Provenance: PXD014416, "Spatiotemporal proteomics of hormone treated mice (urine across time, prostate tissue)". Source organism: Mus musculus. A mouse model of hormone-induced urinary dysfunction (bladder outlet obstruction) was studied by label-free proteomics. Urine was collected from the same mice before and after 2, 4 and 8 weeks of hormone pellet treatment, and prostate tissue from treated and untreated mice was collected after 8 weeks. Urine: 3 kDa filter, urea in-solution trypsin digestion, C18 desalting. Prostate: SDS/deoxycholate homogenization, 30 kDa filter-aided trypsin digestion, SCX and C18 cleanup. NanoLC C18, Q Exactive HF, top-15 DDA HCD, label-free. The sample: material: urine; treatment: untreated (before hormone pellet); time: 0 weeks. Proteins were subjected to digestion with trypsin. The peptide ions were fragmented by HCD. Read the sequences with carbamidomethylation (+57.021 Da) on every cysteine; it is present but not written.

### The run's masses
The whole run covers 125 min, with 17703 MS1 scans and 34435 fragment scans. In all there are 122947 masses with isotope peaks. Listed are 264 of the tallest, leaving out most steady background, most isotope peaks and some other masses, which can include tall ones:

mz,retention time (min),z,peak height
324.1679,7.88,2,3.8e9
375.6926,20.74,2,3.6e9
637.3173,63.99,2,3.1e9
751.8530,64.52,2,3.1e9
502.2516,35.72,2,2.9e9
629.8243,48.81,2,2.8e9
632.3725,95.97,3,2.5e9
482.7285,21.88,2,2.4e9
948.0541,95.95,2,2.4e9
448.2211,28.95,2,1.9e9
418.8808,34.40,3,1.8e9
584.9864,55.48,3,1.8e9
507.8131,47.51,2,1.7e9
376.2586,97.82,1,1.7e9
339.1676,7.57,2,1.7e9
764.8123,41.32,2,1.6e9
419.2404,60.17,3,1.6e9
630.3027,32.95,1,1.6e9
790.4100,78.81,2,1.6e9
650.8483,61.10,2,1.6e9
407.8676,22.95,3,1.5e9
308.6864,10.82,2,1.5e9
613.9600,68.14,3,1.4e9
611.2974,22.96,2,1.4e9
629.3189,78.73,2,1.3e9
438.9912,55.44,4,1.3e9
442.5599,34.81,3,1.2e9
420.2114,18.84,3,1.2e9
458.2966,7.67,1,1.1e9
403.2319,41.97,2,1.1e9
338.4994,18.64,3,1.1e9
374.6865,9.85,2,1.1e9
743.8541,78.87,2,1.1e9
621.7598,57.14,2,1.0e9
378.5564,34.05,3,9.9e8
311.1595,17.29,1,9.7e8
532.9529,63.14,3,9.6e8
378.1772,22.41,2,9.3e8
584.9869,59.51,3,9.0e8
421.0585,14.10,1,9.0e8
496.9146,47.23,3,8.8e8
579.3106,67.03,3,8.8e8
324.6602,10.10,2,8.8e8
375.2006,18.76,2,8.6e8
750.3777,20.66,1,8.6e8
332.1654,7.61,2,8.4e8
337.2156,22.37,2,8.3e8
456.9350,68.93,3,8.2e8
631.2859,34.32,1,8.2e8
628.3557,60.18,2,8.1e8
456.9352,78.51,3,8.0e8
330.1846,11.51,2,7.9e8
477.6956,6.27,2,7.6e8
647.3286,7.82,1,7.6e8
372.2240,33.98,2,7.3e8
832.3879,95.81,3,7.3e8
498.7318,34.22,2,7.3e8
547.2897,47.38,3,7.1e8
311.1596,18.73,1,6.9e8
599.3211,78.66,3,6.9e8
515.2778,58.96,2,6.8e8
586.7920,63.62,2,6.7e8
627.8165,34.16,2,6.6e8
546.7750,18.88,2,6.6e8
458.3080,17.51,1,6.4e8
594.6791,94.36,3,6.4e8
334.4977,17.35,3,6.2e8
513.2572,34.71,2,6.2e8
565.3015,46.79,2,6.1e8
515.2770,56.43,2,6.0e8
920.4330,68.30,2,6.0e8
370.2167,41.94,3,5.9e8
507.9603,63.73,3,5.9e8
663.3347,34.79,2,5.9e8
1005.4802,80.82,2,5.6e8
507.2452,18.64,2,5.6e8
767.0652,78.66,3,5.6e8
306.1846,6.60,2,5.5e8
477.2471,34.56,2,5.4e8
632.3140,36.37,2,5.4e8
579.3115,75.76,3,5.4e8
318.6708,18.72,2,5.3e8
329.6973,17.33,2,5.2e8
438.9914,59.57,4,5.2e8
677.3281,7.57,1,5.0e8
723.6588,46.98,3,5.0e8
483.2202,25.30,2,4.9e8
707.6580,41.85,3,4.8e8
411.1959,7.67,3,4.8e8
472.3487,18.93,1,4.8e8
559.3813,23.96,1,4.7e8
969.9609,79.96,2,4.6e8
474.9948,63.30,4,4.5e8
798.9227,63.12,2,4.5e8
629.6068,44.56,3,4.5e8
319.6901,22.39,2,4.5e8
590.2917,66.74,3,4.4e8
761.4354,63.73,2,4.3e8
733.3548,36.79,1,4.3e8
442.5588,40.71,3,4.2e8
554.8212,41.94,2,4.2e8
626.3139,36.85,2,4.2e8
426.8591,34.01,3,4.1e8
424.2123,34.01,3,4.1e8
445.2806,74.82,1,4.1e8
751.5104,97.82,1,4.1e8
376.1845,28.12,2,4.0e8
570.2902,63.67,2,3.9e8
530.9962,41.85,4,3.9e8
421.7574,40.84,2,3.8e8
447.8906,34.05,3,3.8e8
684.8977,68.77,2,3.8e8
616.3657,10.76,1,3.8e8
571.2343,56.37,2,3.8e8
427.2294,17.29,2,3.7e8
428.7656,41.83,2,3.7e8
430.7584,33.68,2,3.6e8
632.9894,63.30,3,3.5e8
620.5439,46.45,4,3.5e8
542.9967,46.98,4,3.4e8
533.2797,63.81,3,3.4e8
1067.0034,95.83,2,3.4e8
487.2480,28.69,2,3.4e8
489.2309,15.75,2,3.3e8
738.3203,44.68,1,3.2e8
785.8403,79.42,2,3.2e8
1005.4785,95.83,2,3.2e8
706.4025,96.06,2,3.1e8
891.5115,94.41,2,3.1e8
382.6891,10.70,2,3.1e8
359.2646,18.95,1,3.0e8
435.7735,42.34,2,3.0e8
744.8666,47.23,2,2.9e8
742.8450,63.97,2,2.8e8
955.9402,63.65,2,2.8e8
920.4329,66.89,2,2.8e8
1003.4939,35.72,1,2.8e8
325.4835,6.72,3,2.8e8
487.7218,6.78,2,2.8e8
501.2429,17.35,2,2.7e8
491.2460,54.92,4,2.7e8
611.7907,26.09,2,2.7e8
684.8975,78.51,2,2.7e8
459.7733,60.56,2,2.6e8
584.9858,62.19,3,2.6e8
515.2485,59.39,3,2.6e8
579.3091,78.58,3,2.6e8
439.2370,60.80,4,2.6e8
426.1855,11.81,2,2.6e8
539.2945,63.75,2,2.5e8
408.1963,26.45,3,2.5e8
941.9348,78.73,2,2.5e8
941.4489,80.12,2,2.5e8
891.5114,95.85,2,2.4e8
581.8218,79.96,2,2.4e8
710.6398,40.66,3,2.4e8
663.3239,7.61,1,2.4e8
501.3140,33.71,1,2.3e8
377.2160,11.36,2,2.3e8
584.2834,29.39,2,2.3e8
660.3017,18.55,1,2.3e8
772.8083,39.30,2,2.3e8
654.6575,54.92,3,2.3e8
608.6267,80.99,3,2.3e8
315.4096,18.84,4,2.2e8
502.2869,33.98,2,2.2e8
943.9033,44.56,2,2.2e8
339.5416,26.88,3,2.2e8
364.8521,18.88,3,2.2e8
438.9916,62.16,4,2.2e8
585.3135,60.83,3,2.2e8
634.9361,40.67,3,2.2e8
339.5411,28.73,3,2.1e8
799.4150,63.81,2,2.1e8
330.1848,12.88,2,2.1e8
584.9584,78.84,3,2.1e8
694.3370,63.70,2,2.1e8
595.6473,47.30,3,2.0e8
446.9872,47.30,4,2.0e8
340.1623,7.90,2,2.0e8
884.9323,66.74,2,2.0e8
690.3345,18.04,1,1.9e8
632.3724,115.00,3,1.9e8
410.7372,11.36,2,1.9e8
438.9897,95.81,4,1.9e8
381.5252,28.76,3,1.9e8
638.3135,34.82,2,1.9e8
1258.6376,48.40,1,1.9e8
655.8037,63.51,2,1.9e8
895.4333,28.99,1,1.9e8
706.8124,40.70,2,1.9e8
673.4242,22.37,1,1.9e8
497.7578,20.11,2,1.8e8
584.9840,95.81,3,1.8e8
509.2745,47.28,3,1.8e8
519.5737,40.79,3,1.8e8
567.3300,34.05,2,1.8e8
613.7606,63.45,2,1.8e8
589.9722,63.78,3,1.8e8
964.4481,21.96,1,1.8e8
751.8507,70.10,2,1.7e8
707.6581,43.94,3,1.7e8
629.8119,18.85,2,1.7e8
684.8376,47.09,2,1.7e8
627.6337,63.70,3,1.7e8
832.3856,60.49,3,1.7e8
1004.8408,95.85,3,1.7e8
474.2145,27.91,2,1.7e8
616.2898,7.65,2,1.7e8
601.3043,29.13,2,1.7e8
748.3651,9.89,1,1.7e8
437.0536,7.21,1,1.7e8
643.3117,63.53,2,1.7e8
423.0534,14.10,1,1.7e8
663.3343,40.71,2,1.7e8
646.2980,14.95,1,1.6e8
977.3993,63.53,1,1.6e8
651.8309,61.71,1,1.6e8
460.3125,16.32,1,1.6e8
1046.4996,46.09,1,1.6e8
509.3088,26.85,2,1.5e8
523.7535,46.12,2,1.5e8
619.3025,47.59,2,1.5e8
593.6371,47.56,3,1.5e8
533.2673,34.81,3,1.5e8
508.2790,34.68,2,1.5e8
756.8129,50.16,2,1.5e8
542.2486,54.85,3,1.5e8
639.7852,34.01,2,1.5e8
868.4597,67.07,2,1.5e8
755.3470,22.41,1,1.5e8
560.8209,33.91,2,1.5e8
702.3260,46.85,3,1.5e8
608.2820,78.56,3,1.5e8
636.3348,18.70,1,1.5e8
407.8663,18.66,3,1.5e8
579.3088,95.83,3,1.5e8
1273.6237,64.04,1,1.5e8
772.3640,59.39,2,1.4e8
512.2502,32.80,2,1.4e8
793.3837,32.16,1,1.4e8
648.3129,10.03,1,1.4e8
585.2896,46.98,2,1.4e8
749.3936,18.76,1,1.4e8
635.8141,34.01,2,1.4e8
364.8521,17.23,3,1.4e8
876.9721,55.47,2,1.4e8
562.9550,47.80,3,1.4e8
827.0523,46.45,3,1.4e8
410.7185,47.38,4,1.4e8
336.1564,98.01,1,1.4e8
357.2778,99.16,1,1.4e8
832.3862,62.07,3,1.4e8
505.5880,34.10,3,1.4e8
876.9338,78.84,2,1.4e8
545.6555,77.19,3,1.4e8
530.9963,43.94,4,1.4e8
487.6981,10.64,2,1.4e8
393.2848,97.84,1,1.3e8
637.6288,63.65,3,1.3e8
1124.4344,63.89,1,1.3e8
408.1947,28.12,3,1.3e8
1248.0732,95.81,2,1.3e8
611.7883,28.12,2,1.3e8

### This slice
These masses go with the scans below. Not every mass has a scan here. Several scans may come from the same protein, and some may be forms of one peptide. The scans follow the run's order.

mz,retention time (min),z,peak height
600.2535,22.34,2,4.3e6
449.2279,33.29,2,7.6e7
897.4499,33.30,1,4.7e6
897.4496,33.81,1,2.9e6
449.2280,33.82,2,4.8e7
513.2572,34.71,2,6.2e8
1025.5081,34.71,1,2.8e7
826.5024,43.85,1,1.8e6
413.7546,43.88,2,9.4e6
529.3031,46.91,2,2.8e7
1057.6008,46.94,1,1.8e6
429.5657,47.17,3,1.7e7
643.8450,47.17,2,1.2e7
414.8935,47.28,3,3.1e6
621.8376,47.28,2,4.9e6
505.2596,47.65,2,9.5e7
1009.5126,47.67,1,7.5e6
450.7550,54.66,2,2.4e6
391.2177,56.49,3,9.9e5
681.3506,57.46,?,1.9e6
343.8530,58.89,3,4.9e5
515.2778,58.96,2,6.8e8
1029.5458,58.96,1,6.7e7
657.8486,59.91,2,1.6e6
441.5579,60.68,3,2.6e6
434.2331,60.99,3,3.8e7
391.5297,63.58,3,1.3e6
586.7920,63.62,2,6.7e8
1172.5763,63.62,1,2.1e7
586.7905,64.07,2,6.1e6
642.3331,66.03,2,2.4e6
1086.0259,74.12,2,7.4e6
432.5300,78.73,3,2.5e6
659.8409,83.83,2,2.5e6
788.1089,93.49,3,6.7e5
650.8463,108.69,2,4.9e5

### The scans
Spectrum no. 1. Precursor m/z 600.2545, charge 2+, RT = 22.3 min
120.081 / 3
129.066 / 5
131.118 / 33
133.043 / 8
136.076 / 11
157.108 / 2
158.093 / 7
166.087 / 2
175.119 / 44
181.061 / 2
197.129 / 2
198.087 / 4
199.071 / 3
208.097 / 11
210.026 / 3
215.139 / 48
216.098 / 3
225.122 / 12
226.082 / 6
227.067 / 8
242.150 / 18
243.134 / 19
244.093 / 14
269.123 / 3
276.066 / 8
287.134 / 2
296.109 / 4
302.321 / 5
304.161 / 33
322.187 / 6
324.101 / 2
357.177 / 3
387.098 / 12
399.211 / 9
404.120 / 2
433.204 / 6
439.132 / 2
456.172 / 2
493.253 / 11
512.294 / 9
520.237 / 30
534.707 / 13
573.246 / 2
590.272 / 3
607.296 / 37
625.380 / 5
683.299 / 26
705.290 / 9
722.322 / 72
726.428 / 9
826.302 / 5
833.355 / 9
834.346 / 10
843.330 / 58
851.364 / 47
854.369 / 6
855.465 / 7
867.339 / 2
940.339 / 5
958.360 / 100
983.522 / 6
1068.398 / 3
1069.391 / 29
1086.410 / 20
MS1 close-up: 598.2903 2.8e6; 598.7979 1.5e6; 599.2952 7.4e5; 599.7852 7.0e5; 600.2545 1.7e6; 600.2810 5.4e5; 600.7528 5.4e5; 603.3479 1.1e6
Proposed peptide: IQDCYSEER
Confidence in the match: 99%
Identified fragments:
imm(C(cam)) 133.043
imm(Y) 136.076
y1-18 157.108
y1-17 158.093
y1 175.119
QD-28 internal 216.098
b2-17 225.122
b2 242.150
QD internal 244.093
DC internal 276.066
y2-17 287.134
CY-28 internal 296.109
y2 304.161
CY internal 324.101
b3 357.177
y3 433.204
y4 520.237
y8-18^2 534.707
y5 683.299
y6-17 826.302
y6 843.330
y7-18 940.339
y7 958.360
y8-18 1068.398
y8-17 1069.391
y8 1086.410

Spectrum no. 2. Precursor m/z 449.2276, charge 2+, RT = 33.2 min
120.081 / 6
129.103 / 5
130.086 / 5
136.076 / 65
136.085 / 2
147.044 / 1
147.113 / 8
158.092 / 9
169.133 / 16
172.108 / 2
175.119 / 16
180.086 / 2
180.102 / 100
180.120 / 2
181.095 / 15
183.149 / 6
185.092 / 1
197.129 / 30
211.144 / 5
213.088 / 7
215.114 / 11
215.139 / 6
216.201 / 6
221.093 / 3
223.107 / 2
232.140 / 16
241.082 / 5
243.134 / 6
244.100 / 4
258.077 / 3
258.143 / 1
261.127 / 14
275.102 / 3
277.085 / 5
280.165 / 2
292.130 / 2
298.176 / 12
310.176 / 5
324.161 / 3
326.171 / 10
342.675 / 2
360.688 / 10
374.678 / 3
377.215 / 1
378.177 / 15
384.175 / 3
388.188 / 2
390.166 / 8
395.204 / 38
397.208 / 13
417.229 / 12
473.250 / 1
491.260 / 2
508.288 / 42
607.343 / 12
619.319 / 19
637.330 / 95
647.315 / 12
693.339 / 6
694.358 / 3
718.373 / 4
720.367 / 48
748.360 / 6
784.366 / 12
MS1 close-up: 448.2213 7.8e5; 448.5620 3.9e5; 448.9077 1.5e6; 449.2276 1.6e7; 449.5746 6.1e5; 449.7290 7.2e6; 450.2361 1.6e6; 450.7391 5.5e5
Proposed peptide: LM[Oxidation]ELYGR
Confidence in the match: 99%
Identified fragments:
imm(Y) 136.076
y1-17 158.092
y1 175.119
b2-64 197.129
y2-17 215.114
EL-28 internal 215.139
YG internal 221.093
y2 232.140
EL internal 243.134
b2 261.127
M[Oxidation]E internal 277.085
b3-64 326.171
y3-17 378.177
y6-17^2 384.175
b3 390.166
y3 395.204
prec-64^2 417.229
y4-17 491.260
y4 508.288
y5-18 619.319
y5 637.330
y6-64 720.367
y6 784.366

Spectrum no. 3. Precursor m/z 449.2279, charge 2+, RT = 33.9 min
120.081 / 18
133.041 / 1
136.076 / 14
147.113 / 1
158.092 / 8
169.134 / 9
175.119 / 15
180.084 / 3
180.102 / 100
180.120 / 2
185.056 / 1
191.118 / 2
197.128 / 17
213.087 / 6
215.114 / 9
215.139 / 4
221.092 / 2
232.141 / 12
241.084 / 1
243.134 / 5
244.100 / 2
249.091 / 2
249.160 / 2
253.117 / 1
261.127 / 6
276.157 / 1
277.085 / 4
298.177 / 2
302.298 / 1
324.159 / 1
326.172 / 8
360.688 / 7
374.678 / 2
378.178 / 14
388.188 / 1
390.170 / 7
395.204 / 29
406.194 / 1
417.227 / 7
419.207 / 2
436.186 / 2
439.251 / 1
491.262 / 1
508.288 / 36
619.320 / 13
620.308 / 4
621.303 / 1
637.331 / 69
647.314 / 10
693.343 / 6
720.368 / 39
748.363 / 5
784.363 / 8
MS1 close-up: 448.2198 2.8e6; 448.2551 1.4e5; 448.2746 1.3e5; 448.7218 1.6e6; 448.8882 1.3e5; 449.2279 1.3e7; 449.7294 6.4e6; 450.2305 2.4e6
Same precursor as scan 2. Shared peaks include that scan's b2, b3, y1, y2, y3, y4, y5 and y6.
Proposed peptide: LM[Oxidation]ELYGR
Confidence in the match: 99%
Identified fragments:
imm(Y) 136.076
y1-17 158.092
y1 175.119
b2-64 197.128
y2-17 215.114
EL-28 internal 215.139
YG internal 221.092
y2 232.141
EL internal 243.134
M[Oxidation]E-28 internal 249.091
b2 261.127
M[Oxidation]E internal 277.085
b3-64 326.172
y3-17 378.178
ELY-18 internal 388.188
b3 390.170
y3 395.204
ELY internal 406.194
prec-64^2 417.227
y4-17 491.262
y4 508.288
y5-18 619.320
y5-17 620.308
y5 637.331
y6-64 720.368
y6 784.363

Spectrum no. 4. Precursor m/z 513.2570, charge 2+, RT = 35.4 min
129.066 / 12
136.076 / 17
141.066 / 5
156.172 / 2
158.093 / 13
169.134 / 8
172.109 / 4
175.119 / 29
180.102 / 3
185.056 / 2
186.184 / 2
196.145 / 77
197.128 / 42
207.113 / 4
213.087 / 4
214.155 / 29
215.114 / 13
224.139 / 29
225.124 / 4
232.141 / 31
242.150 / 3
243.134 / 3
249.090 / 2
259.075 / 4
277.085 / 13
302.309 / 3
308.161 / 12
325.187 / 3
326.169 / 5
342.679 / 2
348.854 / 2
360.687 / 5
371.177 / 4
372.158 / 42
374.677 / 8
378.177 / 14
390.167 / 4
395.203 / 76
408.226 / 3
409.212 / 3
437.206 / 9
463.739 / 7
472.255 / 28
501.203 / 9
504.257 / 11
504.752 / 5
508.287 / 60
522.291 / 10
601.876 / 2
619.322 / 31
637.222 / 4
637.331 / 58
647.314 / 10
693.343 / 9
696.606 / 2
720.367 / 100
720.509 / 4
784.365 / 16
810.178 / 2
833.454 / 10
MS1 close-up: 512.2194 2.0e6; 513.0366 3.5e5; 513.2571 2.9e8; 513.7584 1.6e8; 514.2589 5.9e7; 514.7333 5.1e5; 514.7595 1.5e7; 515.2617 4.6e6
Against scan 3, this peptide measures about 128.06 Da heavier. Shared peaks include that scan's y1, y2, y3, y4, y5 and y6.
Proposed peptide: QLM[Oxidation]ELYGR
Confidence in the match: 99%
Identified fragments:
imm(Y) 136.076
y1-17 158.093
y1 175.119
a2 214.155
y2-17 215.114
b2-18 224.139
b2-17 225.124
y2 232.141
b2 242.150
EL internal 243.134
M[Oxidation]E-28 internal 249.090
M[Oxidation]E-18 internal 259.075
M[Oxidation]E internal 277.085
b3-64 325.187
b3-18 371.177
b3-17 372.158
y3-17 378.177
LM[Oxidation]E internal 390.167
y3 395.203
b4-17 501.203
prec-18^2 504.257
y4 508.287
y5-18 619.322
y5 637.331
y6-64 720.367
y6 784.365
y7-64 833.454

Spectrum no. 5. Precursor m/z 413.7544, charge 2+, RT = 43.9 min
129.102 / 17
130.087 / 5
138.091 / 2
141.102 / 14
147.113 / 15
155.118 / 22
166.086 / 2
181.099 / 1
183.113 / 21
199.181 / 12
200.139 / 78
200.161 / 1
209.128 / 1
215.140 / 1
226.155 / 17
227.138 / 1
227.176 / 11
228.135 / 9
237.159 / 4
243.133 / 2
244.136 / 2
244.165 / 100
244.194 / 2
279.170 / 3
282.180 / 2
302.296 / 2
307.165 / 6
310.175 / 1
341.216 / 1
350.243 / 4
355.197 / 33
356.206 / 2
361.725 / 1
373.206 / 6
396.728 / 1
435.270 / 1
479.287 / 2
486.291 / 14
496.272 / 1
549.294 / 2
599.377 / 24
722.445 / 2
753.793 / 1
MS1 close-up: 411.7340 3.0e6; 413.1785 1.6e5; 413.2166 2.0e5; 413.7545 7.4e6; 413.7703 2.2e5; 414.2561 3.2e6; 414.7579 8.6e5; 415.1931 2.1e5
Proposed peptide: NILLEPK
Confidence in the match: 99%
Identified fragments:
y1-18 129.102
y1-17 130.087
y1 147.113
IL-28 internal 199.181
a2 200.139
LE-28 internal 215.140
y2-18 226.155
y2-17 227.138
IL internal 227.176
b2 228.135
LE internal 243.133
y2 244.165
b3 341.216
y3-18 355.197
y3 373.206
y4 486.291
y5 599.377

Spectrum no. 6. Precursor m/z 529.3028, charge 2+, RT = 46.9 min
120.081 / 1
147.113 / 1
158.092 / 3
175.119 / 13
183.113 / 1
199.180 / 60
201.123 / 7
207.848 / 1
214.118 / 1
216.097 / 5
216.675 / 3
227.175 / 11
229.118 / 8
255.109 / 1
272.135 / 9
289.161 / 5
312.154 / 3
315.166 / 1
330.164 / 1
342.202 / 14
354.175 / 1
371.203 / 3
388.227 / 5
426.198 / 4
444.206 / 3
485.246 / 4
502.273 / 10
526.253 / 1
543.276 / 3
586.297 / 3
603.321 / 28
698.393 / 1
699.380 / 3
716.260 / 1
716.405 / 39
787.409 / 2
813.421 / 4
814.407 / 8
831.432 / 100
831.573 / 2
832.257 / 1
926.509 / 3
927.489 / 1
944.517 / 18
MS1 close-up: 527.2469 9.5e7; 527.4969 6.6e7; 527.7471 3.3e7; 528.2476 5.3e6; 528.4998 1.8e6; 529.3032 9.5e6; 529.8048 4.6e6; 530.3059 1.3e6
Proposed peptide: IIDLTNVNR
Confidence in the match: 99%
Identified fragments:
y1-17 158.092
y1 175.119
a2 199.180
ID-28 internal 201.123
NV internal 214.118
TN internal 216.097
b2 227.175
ID internal 229.118
y2-17 272.135
y2 289.161
DLT-18 internal 312.154
TNV internal 315.166
DLT internal 330.164
b3 342.202
y3-17 371.203
y3 388.227
DLTN internal 444.206
y4-17 485.246
y4 502.273
y5-17 586.297
y5 603.321
y6-18 698.393
y6-17 699.380
y6 716.405
y7-18 813.421
y7-17 814.407
y7 831.432
y8-18 926.509
y8-17 927.489
y8 944.517

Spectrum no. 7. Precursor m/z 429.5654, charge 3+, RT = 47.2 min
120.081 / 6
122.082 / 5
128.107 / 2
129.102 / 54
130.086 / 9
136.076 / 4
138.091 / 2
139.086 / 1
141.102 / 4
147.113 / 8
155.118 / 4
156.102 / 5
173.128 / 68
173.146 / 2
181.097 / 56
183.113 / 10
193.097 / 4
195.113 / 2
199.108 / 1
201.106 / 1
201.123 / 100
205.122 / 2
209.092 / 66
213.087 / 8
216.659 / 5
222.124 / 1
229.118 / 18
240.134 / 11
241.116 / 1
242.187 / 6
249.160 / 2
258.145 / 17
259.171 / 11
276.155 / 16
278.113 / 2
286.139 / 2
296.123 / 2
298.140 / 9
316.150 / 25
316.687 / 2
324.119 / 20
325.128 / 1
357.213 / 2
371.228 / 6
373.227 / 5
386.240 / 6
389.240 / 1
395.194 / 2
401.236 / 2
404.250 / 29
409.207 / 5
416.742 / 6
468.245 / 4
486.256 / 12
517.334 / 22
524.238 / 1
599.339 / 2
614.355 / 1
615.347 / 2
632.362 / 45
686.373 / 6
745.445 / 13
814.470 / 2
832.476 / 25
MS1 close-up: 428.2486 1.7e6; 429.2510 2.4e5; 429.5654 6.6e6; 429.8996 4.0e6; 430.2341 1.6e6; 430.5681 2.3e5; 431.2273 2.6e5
Proposed peptide: EPDLSLDIKEK
Confidence in the match: 99%
Identified fragments:
y1-18 129.102
y1-17 130.086
y1 147.113
a2 199.108
b2-18 209.092
y2-18 258.145
y4^2 259.171
y2 276.155
DLS-18 internal 298.140
DLS internal 316.150
y5^2 316.687
b3-18 324.119
DIK internal 357.213
IKE internal 371.228
y6^2 373.227
y3-18 386.240
y3 404.250
y7^2 416.742
DIKE internal 486.256
y4 517.334
b5-18 524.238
y5-18 614.355
y5 632.362
y6 745.445
y7-18 814.470
y7 832.476

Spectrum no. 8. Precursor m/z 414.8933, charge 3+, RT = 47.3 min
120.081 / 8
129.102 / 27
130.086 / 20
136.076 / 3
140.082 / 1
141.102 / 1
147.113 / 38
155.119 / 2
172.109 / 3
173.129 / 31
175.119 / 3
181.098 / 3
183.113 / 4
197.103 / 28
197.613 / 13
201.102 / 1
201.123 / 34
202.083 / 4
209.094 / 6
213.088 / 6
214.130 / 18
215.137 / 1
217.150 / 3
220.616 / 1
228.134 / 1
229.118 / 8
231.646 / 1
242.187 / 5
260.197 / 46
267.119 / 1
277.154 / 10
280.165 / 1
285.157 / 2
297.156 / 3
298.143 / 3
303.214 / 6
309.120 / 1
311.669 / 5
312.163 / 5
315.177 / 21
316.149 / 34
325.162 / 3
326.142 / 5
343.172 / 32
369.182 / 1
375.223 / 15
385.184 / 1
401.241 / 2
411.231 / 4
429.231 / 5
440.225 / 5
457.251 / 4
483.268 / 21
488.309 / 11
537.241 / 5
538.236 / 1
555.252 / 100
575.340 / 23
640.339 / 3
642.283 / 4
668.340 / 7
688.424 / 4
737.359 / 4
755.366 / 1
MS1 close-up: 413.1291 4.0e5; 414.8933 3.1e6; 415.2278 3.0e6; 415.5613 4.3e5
Proposed peptide: GREPDLSLDIK
Confidence in the match: 99%
Identified fragments:
y1-18 129.102
y1-17 130.086
y1 147.113
LS-28 internal 173.129
LS-18 internal 183.113
b2-17 197.103
LS internal 201.123
PD internal 213.088
b2 214.130
b4^2 220.616
DL internal 229.118
y2-18 242.187
y2 260.197
a3 315.177
DLS internal 316.149
b3-18 325.162
b3-17 326.142
b3 343.172
b7-18^2 369.182
y3 375.223
DLSL internal 429.231
b4 440.225
y4 488.309
b5-18 537.241
b5 555.252
y5 575.340
a6 640.339
b6 668.340
y6 688.424
b7-18 737.359
b7 755.366

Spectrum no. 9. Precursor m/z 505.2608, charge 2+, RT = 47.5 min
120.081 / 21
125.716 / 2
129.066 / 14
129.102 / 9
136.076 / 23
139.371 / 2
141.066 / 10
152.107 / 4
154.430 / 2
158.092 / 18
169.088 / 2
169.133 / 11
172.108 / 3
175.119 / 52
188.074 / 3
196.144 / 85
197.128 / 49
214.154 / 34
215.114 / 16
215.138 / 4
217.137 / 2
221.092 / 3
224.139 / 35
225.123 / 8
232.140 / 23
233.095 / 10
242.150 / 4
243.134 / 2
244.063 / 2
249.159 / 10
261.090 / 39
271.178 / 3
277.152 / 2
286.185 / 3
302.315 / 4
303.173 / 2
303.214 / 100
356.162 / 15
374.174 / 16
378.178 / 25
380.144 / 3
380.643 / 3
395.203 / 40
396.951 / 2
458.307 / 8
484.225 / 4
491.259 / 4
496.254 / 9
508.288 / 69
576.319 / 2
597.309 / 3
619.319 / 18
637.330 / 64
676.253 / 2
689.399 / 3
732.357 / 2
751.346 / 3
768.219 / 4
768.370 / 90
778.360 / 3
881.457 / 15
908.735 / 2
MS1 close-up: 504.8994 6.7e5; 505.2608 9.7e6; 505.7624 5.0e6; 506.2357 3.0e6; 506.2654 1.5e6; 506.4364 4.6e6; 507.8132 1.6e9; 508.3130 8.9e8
Against scan 4, this peptide measures about 15.99 Da lighter. Recurring here: that scan's b2, y1, y2, y3, y4 and y5. Moved by the same mass: that scan's y6 to 768.370.
Proposed peptide: QLMELYGR
Confidence in the match: 99%
Identified fragments:
imm(Y) 136.076
y1-17 158.092
y1 175.119
a2 214.154
y2-17 215.114
EL-28 internal 215.138
YG internal 221.092
b2-18 224.139
b2-17 225.123
y2 232.140
ME-28 internal 233.095
b2 242.150
EL internal 243.134
LY-28 internal 249.159
ME internal 261.090
LY internal 277.152
b3-17 356.162
LME internal 374.174
y3-17 378.178
y3 395.203
b4-18 484.225
y4-17 491.259
prec-18^2 496.254
y4 508.288
b5-18 597.309
y5-18 619.319
y5 637.330
y6-17 751.346
y6 768.370
y7 881.457

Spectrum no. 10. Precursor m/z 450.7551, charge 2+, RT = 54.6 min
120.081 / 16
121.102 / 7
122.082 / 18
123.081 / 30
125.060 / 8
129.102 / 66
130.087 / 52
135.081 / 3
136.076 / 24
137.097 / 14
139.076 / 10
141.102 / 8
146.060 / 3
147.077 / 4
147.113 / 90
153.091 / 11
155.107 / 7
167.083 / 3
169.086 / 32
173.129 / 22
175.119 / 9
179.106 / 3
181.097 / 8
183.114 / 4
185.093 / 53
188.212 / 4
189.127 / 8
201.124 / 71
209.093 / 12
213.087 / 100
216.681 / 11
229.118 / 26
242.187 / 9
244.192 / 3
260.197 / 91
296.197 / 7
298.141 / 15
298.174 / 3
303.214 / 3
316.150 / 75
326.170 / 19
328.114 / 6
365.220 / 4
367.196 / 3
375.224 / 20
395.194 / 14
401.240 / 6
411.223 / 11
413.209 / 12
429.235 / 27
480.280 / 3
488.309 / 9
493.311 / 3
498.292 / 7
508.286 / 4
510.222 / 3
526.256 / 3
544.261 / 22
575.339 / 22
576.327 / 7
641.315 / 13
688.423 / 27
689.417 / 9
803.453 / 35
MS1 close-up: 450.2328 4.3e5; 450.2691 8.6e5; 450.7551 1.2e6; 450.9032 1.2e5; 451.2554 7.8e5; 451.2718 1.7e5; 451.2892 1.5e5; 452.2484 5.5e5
Relative to scan 8, the neutral mass is about 342.16 Da lighter. The peaks in common include scan 8's y1, y2, y3, y4, y5 and y6. Shifted by that mass: that scan's b5 to 213.087 (b2 here), b6 to 326.170 (b3 here), b7 to 413.209 (b4 here).
Proposed peptide: PDLSLDIK
Confidence in the match: 99%
Identified fragments:
y1-18 129.102
y1-17 130.087
y1 147.113
LS-28 internal 173.129
LS-18 internal 183.114
a2 185.093
LS internal 201.124
b2 213.087
DL internal 229.118
y2-18 242.187
y2 260.197
DLS-18 internal 298.141
a3 298.174
DLS internal 316.150
b3 326.170
y3 375.224
b4-18 395.194
b4 413.209
DLSL internal 429.235
y4 488.309
y5 575.339
b6 641.315
y6 688.423
y7 803.453

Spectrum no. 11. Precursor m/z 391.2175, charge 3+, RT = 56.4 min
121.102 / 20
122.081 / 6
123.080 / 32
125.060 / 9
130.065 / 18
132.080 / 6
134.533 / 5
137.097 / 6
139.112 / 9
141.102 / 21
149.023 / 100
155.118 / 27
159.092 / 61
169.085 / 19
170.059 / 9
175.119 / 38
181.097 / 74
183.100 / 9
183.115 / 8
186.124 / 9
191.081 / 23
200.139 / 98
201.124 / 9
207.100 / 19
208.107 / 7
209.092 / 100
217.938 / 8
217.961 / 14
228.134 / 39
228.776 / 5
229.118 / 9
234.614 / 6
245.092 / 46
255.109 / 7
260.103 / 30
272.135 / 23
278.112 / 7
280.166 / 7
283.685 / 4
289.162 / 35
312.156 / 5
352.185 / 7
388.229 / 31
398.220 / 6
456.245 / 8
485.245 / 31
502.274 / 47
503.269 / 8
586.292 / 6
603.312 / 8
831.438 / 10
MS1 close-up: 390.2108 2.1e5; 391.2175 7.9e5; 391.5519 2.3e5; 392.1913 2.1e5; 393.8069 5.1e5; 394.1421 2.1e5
Compared with scan 6, the neutral mass is about 114.04 Da heavier. Shared peaks include that scan's y1, y2, y3, y4 and y7. Moved by the same mass: that scan's b3 to 456.245 (b4 here).
Proposed peptide: NIIDLTNVNR
Confidence in the match: 99%
Identified fragments:
y1 175.119
a2 200.139
b2 228.134
y2-17 272.135
y2 289.162
y3 388.229
b4 456.245
y4-17 485.245
y4 502.274
y5-17 586.292
y7 831.438

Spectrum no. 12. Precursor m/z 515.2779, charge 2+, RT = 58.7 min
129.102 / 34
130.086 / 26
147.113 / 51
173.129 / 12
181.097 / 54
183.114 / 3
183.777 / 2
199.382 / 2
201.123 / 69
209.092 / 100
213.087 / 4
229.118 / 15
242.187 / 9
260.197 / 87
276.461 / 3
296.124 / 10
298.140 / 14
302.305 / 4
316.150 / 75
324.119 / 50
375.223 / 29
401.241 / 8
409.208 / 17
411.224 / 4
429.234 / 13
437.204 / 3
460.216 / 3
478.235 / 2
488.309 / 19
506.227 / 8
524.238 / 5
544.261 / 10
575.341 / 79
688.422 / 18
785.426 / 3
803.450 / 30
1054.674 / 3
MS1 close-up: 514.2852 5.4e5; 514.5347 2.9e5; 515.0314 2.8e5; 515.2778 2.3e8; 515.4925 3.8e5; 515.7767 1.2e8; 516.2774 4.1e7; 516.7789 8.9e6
Compared with scan 10, this peptide measures about 129.05 Da heavier. Shared peaks include that scan's y1, y2, y3, y4, y5, y6 and y7.
Proposed peptide: EPDLSLDIK
Confidence in the match: 99%
Identified fragments:
y1-18 129.102
y1-17 130.086
y1 147.113
LS-28 internal 173.129
LS-18 internal 183.114
LS internal 201.123
b2-18 209.092
PD internal 213.087
DL internal 229.118
y2-18 242.187
y2 260.197
DLS-18 internal 298.140
DLS internal 316.150
b3-18 324.119
y3 375.223
DLSL internal 429.234
b4-18 437.204
y4 488.309
b5-18 524.238
y5 575.341
y6 688.422
y7 803.450

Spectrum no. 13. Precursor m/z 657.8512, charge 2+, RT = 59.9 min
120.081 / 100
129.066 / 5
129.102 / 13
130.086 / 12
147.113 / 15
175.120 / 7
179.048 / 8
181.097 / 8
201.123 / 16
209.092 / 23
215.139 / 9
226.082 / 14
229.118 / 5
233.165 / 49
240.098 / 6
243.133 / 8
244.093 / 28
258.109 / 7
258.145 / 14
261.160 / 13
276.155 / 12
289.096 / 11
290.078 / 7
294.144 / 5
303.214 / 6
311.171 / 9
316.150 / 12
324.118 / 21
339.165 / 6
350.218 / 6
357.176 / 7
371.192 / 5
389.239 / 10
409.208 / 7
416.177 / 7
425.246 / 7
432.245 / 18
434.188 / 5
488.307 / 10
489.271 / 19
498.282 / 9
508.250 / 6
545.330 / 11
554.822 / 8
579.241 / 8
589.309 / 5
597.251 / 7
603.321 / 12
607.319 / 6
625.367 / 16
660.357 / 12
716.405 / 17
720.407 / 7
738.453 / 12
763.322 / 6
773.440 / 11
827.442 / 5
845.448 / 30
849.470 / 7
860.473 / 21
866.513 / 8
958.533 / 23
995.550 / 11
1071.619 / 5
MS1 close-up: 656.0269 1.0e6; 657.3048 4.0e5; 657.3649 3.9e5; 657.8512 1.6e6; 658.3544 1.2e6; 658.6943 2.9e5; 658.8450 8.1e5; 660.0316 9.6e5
Proposed peptide: unknown

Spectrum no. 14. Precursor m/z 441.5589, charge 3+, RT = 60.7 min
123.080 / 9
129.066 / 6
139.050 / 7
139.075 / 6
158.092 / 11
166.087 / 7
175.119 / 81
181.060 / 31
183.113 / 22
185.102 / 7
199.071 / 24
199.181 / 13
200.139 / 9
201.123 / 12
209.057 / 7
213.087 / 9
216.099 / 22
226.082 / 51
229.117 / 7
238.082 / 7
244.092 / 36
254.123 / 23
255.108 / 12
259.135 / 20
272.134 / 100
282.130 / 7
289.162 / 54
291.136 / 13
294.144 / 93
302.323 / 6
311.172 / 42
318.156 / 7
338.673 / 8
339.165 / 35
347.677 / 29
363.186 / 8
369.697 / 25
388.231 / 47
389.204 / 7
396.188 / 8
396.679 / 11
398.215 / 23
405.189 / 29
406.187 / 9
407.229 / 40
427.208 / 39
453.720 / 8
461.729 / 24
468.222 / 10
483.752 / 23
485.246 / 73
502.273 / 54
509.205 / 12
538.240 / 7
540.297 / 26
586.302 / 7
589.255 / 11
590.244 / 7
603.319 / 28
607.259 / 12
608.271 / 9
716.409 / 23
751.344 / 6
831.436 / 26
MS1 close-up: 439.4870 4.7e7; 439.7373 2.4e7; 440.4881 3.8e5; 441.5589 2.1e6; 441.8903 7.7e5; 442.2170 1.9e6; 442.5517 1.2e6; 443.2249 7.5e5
Relative to scan 11, this peptide measures about 151.02 Da heavier. The peaks in common include scan 11's y1, y2, y3 and y4. Shifted by that mass: scan 11's b4 to 607.259 (b5 here).
Proposed peptide: ENIIDLTNVNR with a sodium ion in place of a proton (+21.982 Da); the site is not settled
Confidence in the match: 90%
Identified fragments:
y1-17 158.092
y1 175.119
a2 216.099
b2-18 226.082
b2 244.092
y2-17 272.134
y2 289.162
b3-18 339.165
y3 388.231
y7^2 427.208
y8^2 483.752
y4-17 485.246
y4 502.273
y9^2 540.297
y5-17 586.302
b5-18 589.255
b5-17 590.244
y5 603.319
b5 607.259
y6 716.409

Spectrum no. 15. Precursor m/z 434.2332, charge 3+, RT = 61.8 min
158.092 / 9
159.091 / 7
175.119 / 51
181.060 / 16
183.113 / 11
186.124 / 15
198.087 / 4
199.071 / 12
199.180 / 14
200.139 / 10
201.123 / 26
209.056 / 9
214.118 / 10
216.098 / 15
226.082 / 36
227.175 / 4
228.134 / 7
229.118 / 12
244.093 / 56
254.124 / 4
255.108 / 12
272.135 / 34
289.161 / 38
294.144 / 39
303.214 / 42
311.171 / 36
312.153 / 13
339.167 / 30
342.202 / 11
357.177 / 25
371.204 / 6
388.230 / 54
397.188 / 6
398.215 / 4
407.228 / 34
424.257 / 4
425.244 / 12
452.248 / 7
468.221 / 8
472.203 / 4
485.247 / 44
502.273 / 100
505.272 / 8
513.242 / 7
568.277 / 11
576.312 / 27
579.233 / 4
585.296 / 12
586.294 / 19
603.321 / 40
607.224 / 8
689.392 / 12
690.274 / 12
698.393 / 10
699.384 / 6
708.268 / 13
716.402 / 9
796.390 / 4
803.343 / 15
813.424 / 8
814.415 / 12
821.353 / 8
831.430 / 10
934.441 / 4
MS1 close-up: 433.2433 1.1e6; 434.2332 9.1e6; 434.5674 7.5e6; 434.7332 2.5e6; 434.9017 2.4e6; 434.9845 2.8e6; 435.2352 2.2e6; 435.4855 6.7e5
Relative to scan 14, this peptide measures about 21.98 Da lighter. Shared peaks include that scan's b2, y1, y2, y3, y4, y5 and y6.
Proposed peptide: ENIIDLTNVNR
Confidence in the match: 99%
Identified fragments:
y1-17 158.092
y1 175.119
NV-28 internal 186.124
II-28 internal 199.180
NI-28 internal 200.139
ID-28 internal 201.123
NV internal 214.118
a2 216.098
b2-18 226.082
II internal 227.175
NI internal 228.134
ID internal 229.118
b2 244.093
y2-17 272.135
y2 289.161
b3-18 339.167
IID internal 342.202
b3 357.177
y3-17 371.204
y3 388.230
b4-18 452.248
y4-17 485.247
y4 502.273
y5-17 586.294
y5 603.321
y6-18 698.393
y6-17 699.384
y6 716.402
y7-18 813.424
y7 831.430

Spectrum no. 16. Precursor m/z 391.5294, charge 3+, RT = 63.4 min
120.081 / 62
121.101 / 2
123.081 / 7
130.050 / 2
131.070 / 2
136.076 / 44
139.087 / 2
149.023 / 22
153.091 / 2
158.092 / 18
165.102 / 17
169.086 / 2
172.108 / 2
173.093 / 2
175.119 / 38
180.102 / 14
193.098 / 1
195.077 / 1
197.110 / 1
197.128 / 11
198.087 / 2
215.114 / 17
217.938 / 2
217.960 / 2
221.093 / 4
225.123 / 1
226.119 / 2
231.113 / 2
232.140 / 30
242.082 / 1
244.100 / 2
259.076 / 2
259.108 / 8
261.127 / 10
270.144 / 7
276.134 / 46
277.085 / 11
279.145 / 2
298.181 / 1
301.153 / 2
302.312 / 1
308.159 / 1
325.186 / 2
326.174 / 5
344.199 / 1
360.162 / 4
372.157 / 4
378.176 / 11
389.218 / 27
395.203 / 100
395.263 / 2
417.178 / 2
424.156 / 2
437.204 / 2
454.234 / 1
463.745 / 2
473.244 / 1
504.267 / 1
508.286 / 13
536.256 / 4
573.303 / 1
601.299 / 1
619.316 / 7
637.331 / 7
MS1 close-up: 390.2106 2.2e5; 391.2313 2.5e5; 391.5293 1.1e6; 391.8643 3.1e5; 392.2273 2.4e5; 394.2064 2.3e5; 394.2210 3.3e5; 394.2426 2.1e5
Relative to scan 4, this peptide measures about 147.07 Da heavier. Shared peaks include that scan's y1, y2, y3, y4 and y5. Moved by the same mass: scan 4's b2 to 389.218 (b3 here).
Proposed peptide: FQLM[Oxidation]ELYGR
Confidence in the match: 99%
Identified fragments:
imm(F) 120.081
imm(Y) 136.076
y1-17 158.092
y1 175.119
YG-28 internal 193.098
y2-17 215.114
YG internal 221.093
y2 232.140
M[Oxidation]E-18 internal 259.076
b2-17 259.108
LM[Oxidation] internal 261.127
b2 276.134
M[Oxidation]E internal 277.085
y3-17 378.176
b3 389.218
y3 395.203
y4 508.286
b4 536.256
b5-64 601.299
y5-18 619.316
y5 637.331

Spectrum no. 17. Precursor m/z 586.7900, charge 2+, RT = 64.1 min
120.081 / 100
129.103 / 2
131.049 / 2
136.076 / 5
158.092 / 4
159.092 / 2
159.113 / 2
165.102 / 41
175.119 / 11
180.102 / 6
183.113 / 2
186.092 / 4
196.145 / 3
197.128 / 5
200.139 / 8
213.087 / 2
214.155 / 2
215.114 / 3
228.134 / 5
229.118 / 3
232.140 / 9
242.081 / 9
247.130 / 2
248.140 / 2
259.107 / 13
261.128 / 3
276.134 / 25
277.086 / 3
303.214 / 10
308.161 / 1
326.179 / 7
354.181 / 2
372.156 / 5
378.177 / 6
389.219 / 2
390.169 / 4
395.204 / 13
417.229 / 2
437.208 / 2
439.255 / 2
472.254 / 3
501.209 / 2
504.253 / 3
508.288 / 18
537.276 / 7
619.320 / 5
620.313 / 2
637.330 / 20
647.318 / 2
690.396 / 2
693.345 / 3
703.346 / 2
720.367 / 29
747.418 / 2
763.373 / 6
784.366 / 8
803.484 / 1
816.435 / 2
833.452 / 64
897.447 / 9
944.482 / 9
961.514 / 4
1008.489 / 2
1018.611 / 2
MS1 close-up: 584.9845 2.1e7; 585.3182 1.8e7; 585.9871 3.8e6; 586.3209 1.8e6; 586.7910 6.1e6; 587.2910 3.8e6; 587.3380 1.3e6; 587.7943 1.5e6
The same neutral mass as scan 16, in a different charge state. Recurring here: that scan's b2, b3, y1, y2, y3, y4 and y5.
Proposed peptide: FQLM[Oxidation]ELYGR
Confidence in the match: 99%
Identified fragments:
imm(F) 120.081
imm(Y) 136.076
y1-17 158.092
y1 175.119
y2-17 215.114
y2 232.140
a2 248.140
b2-17 259.107
LM[Oxidation] internal 261.128
b2 276.134
M[Oxidation]E internal 277.086
LM[Oxidation]E-18 internal 372.156
y3-17 378.177
b3 389.219
LM[Oxidation]E internal 390.169
y3 395.204
b4-64 472.254
y8-18^2 504.253
y4 508.288
y5-18 619.320
y5 637.330
y6-64 720.367
y6 784.366
y7-64 833.452
y7 897.447
y8-64 961.514
y8-17 1008.489

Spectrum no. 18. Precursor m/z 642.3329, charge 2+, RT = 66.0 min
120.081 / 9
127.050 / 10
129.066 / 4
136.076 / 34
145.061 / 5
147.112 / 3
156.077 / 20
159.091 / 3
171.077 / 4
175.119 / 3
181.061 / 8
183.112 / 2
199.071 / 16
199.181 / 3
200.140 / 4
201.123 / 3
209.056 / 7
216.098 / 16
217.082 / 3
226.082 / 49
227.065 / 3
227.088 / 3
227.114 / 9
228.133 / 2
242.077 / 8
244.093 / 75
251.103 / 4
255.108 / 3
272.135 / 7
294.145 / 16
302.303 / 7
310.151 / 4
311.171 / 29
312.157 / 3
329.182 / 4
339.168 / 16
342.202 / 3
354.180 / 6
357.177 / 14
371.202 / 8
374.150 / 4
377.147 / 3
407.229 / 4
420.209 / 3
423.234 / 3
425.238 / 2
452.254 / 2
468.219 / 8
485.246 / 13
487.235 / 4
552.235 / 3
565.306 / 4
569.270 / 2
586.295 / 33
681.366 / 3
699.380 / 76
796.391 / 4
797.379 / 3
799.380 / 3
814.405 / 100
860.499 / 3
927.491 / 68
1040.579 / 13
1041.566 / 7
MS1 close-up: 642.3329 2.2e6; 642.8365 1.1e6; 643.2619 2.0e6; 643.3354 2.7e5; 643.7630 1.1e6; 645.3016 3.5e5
Against scan 15, the neutral mass is about 17.03 Da lighter. The peaks in common include scan 15's b2, b3 and y1. Shifted by that mass: scan 15's y2 to 272.135, y3 to 371.202, y4 to 485.246, y5 to 586.295, y6 to 699.380.
Proposed peptide: ENIIDLTNVN[Ammonia-loss]R
Confidence in the match: 75%
Other contenders: anything else [25%]
Identified fragments:
y1 175.119
NI-28 internal 200.140
a2 216.098
b2-18 226.082
b2-17 227.065
NI internal 228.133
b2 244.093
y2-17 255.108
y2 272.135
a3 329.182
b3-18 339.168
IID internal 342.202
y3-17 354.180
b3 357.177
y3 371.202
b4-18 452.254
y4-17 468.219
y4 485.246
y5-17 569.270
y5 586.295
y6-18 681.366
y6 699.380
y7-18 796.391
y7-17 797.379
y7 814.405
y8 927.491
y9 1040.579

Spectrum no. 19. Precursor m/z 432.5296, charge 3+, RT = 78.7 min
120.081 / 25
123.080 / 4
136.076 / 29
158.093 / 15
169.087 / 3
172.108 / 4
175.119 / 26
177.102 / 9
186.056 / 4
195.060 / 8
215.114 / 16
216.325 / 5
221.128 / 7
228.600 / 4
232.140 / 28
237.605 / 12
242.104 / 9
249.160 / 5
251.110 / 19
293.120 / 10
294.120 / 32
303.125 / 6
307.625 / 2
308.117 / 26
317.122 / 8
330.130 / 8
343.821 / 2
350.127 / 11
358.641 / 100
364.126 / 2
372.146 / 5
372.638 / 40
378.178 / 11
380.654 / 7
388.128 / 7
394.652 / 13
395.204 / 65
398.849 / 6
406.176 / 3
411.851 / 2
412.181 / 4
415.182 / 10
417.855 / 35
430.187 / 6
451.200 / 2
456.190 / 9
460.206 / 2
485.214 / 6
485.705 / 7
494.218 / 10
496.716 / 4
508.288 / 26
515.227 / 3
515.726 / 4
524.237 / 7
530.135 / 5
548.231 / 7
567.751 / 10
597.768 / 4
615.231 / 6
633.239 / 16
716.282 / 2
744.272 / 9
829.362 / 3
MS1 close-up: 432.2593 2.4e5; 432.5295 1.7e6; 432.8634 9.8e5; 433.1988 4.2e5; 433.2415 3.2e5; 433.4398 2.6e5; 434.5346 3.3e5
Compared with scan 9, this peptide measures about 286.06 Da heavier. The peaks in common include scan 9's y1, y2, y3 and y4.
Proposed peptide: TFQLMELYGR plus a calcium ion in place of two protons (+37.947 Da), site not determined
Confidence in the match: 90%
Identified fragments:
imm(F) 120.081
imm(Y) 136.076
y1-17 158.093
y1 175.119
y2-17 215.114
a2 221.128
y2 232.140
y3-17 378.178
y3 395.204
y9^3 398.849
y7-18^2 451.200
y7^2 460.206
y4 508.288
y8-18^2 515.227
y8-17^2 515.726
y8^2 524.237
y9^2 597.768

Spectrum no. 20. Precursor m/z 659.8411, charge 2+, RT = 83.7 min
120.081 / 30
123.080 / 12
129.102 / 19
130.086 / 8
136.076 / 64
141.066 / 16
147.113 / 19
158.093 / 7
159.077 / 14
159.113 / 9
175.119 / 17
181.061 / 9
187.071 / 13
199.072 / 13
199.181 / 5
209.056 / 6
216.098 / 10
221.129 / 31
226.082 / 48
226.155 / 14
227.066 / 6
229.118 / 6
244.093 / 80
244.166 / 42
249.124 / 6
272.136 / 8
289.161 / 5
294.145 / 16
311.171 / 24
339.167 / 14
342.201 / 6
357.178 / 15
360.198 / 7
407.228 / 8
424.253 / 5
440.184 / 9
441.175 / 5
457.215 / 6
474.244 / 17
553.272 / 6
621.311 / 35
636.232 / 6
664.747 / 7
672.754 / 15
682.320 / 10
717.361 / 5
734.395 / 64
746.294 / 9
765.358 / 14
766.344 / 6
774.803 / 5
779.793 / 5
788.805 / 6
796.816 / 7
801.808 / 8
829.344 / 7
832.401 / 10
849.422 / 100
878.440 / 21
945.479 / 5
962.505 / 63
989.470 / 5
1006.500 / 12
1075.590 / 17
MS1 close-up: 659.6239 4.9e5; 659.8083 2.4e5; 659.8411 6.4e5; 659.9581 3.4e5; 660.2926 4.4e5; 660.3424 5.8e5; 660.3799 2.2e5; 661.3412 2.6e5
Proposed peptide: ENIIDLFNANR
Confidence in the match: 75%
Other contenders: anything else [25%]
Identified fragments:
imm(F) 120.081
y1-17 158.093
y1 175.119
a2 216.098
b2-18 226.082
b2-17 227.066
ID internal 229.118
b2 244.093
y2-17 272.136
y2 289.161
b3-18 339.167
IID internal 342.201
b3 357.178
y3 360.198
y4-17 457.215
y4 474.244
y5 621.311
y6-17 717.361
y6 734.395
y7-17 832.401
y7 849.422
y8-17 945.479
y8 962.505
y9 1075.590

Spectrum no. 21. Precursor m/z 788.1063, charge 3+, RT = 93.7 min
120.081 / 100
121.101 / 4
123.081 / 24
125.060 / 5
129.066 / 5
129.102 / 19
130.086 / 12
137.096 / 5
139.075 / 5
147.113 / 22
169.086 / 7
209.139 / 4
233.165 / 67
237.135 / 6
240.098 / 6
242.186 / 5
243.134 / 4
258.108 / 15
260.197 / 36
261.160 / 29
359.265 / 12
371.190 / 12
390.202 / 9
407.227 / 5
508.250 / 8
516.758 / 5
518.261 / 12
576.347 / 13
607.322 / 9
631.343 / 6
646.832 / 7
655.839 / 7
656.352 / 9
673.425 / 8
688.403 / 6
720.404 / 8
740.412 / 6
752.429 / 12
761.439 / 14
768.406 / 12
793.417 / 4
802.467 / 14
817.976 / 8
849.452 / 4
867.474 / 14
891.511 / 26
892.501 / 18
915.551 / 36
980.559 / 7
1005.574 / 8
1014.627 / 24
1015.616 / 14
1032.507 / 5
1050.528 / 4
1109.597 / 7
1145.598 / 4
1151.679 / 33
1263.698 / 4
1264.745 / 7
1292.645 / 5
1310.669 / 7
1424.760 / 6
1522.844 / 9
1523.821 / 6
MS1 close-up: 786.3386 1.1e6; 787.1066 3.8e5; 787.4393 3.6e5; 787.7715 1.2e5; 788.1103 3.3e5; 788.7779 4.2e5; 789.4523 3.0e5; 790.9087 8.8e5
Proposed peptide: GGRGGGRGGLGLQSESLVYTSILK
Confidence in the match: 25%
Other contenders: KQIENARM[Oxidation]FGVPVVVAVNVFK isolated at M+1 [15%]; anything else [60%]
The evidence is split between these peptides.
Identified fragments under the best match:
y1-18 129.102
y1-17 130.086
y1 147.113
y2-18 242.186
y2 260.197
y19-18^2 980.559

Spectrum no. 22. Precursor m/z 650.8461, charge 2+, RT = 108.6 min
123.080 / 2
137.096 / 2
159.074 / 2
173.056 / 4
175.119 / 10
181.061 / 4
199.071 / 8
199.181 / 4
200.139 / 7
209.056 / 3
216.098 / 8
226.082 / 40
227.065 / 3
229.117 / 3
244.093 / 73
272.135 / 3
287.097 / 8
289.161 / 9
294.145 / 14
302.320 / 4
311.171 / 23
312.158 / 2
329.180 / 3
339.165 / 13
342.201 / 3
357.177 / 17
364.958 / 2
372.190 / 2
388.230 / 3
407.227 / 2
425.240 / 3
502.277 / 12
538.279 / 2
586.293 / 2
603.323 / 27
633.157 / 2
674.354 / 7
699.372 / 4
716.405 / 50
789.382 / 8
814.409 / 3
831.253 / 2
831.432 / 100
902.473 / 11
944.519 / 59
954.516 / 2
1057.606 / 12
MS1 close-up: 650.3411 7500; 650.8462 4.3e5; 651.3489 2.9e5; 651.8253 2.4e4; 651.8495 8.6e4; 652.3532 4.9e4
Same neutral mass as scan 15, in a different charge state, but 47 min later. Recurring here: scan 15's b3, y1, y2, y3, y4, y5, y6 and y7.
Proposed peptide: ENIIDLTNVNR
Confidence in the match: 99%
Identified fragments:
y1 175.119
a2 216.098
b2-18 226.082
b2-17 227.065
ID internal 229.117
b2 244.093
y2-17 272.135
y2 289.161
a3 329.180
b3-18 339.165
IID internal 342.201
b3 357.177
y3 388.230
y4 502.277
y5-17 586.293
y5 603.323
y6-17 699.372
y6 716.405
y7-17 814.409
y7 831.432
y8 944.519
y9 1057.606

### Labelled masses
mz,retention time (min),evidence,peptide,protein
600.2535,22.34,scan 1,IQDCYSEER,Scgb2b20
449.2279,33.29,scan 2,LM[Oxidation]ELYGR,Mup3 (or a close relative)
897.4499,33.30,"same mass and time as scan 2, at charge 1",LM[Oxidation]ELYGR,Mup3 (or a close relative)
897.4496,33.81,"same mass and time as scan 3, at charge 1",LM[Oxidation]ELYGR,Mup3 (or a close relative)
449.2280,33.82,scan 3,LM[Oxidation]ELYGR,Mup3 (or a close relative)
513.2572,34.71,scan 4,QLM[Oxidation]ELYGR,Mup3 (or a close relative)
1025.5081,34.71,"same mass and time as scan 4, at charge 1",QLM[Oxidation]ELYGR,Mup3 (or a close relative)
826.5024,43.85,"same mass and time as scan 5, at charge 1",NILLEPK,Scgb2b20
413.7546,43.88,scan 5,NILLEPK,Scgb2b20
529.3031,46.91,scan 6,IIDLTNVNR,Mup3
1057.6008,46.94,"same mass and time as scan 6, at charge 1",IIDLTNVNR,Mup3
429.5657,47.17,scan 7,EPDLSLDIKEK,Mup3
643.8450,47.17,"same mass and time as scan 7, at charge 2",EPDLSLDIKEK,Mup3
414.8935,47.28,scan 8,GREPDLSLDIK,Mup3
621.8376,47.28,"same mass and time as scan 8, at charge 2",GREPDLSLDIK,Mup3
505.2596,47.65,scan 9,QLMELYGR,Mup3 (or a close relative)
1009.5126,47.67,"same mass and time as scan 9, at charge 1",QLMELYGR,Mup3 (or a close relative)
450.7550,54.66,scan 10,PDLSLDIK,Mup3
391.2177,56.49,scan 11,NIIDLTNVNR,Mup3
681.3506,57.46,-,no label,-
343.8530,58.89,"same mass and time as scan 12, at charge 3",EPDLSLDIK,Mup3
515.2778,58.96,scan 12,EPDLSLDIK,Mup3
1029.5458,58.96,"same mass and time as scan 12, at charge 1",EPDLSLDIK,Mup3
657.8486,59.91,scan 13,no label,-
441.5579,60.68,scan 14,ENIIDLTNVNR with a sodium ion in place of a proton (+21.982 Da) (unlocalised),Mup3
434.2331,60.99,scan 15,ENIIDLTNVNR,Mup3
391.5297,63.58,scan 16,FQLM[Oxidation]ELYGR,Mup3 (or a close relative)
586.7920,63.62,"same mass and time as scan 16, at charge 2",FQLM[Oxidation]ELYGR,Mup3 (or a close relative)
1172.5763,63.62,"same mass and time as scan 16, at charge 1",FQLM[Oxidation]ELYGR,Mup3 (or a close relative)
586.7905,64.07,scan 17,FQLM[Oxidation]ELYGR,Mup3 (or a close relative)
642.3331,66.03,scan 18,ENIIDLTNVN[Ammonia-loss]R (uncertain),"Mup3, if the peptide is right"
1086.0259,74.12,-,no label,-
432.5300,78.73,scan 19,"TFQLMELYGR, carrying a calcium ion in place of two protons (+37.947 Da) at an undetermined site",Mup3 (or a close relative)
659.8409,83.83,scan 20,ENIIDLFNANR (uncertain),-
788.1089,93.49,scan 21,GGRGGGRGGLGLQSESLVYTSILK (only a guess),-
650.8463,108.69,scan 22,ENIIDLTNVNR,Mup3

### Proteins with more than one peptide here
- Scans 1 and 5: 2 peptides of ABPBG20 (Scgb2b20, J3QK77). These scans cover residues 62-70 and 73-79 of its 112 residues.
- Scans 2, 3, 4, 6, 7, 8, 9, 10, 11, 12, 14, 15, 16, 17, 19 and 22: 11 peptides of Major urinary protein 3 (Mup3, P04939). These scans cover residues 135-155 and 168-178 of its 184 residues. 4 of the peptides could also come from a close relative. Scan 18 may belong here too.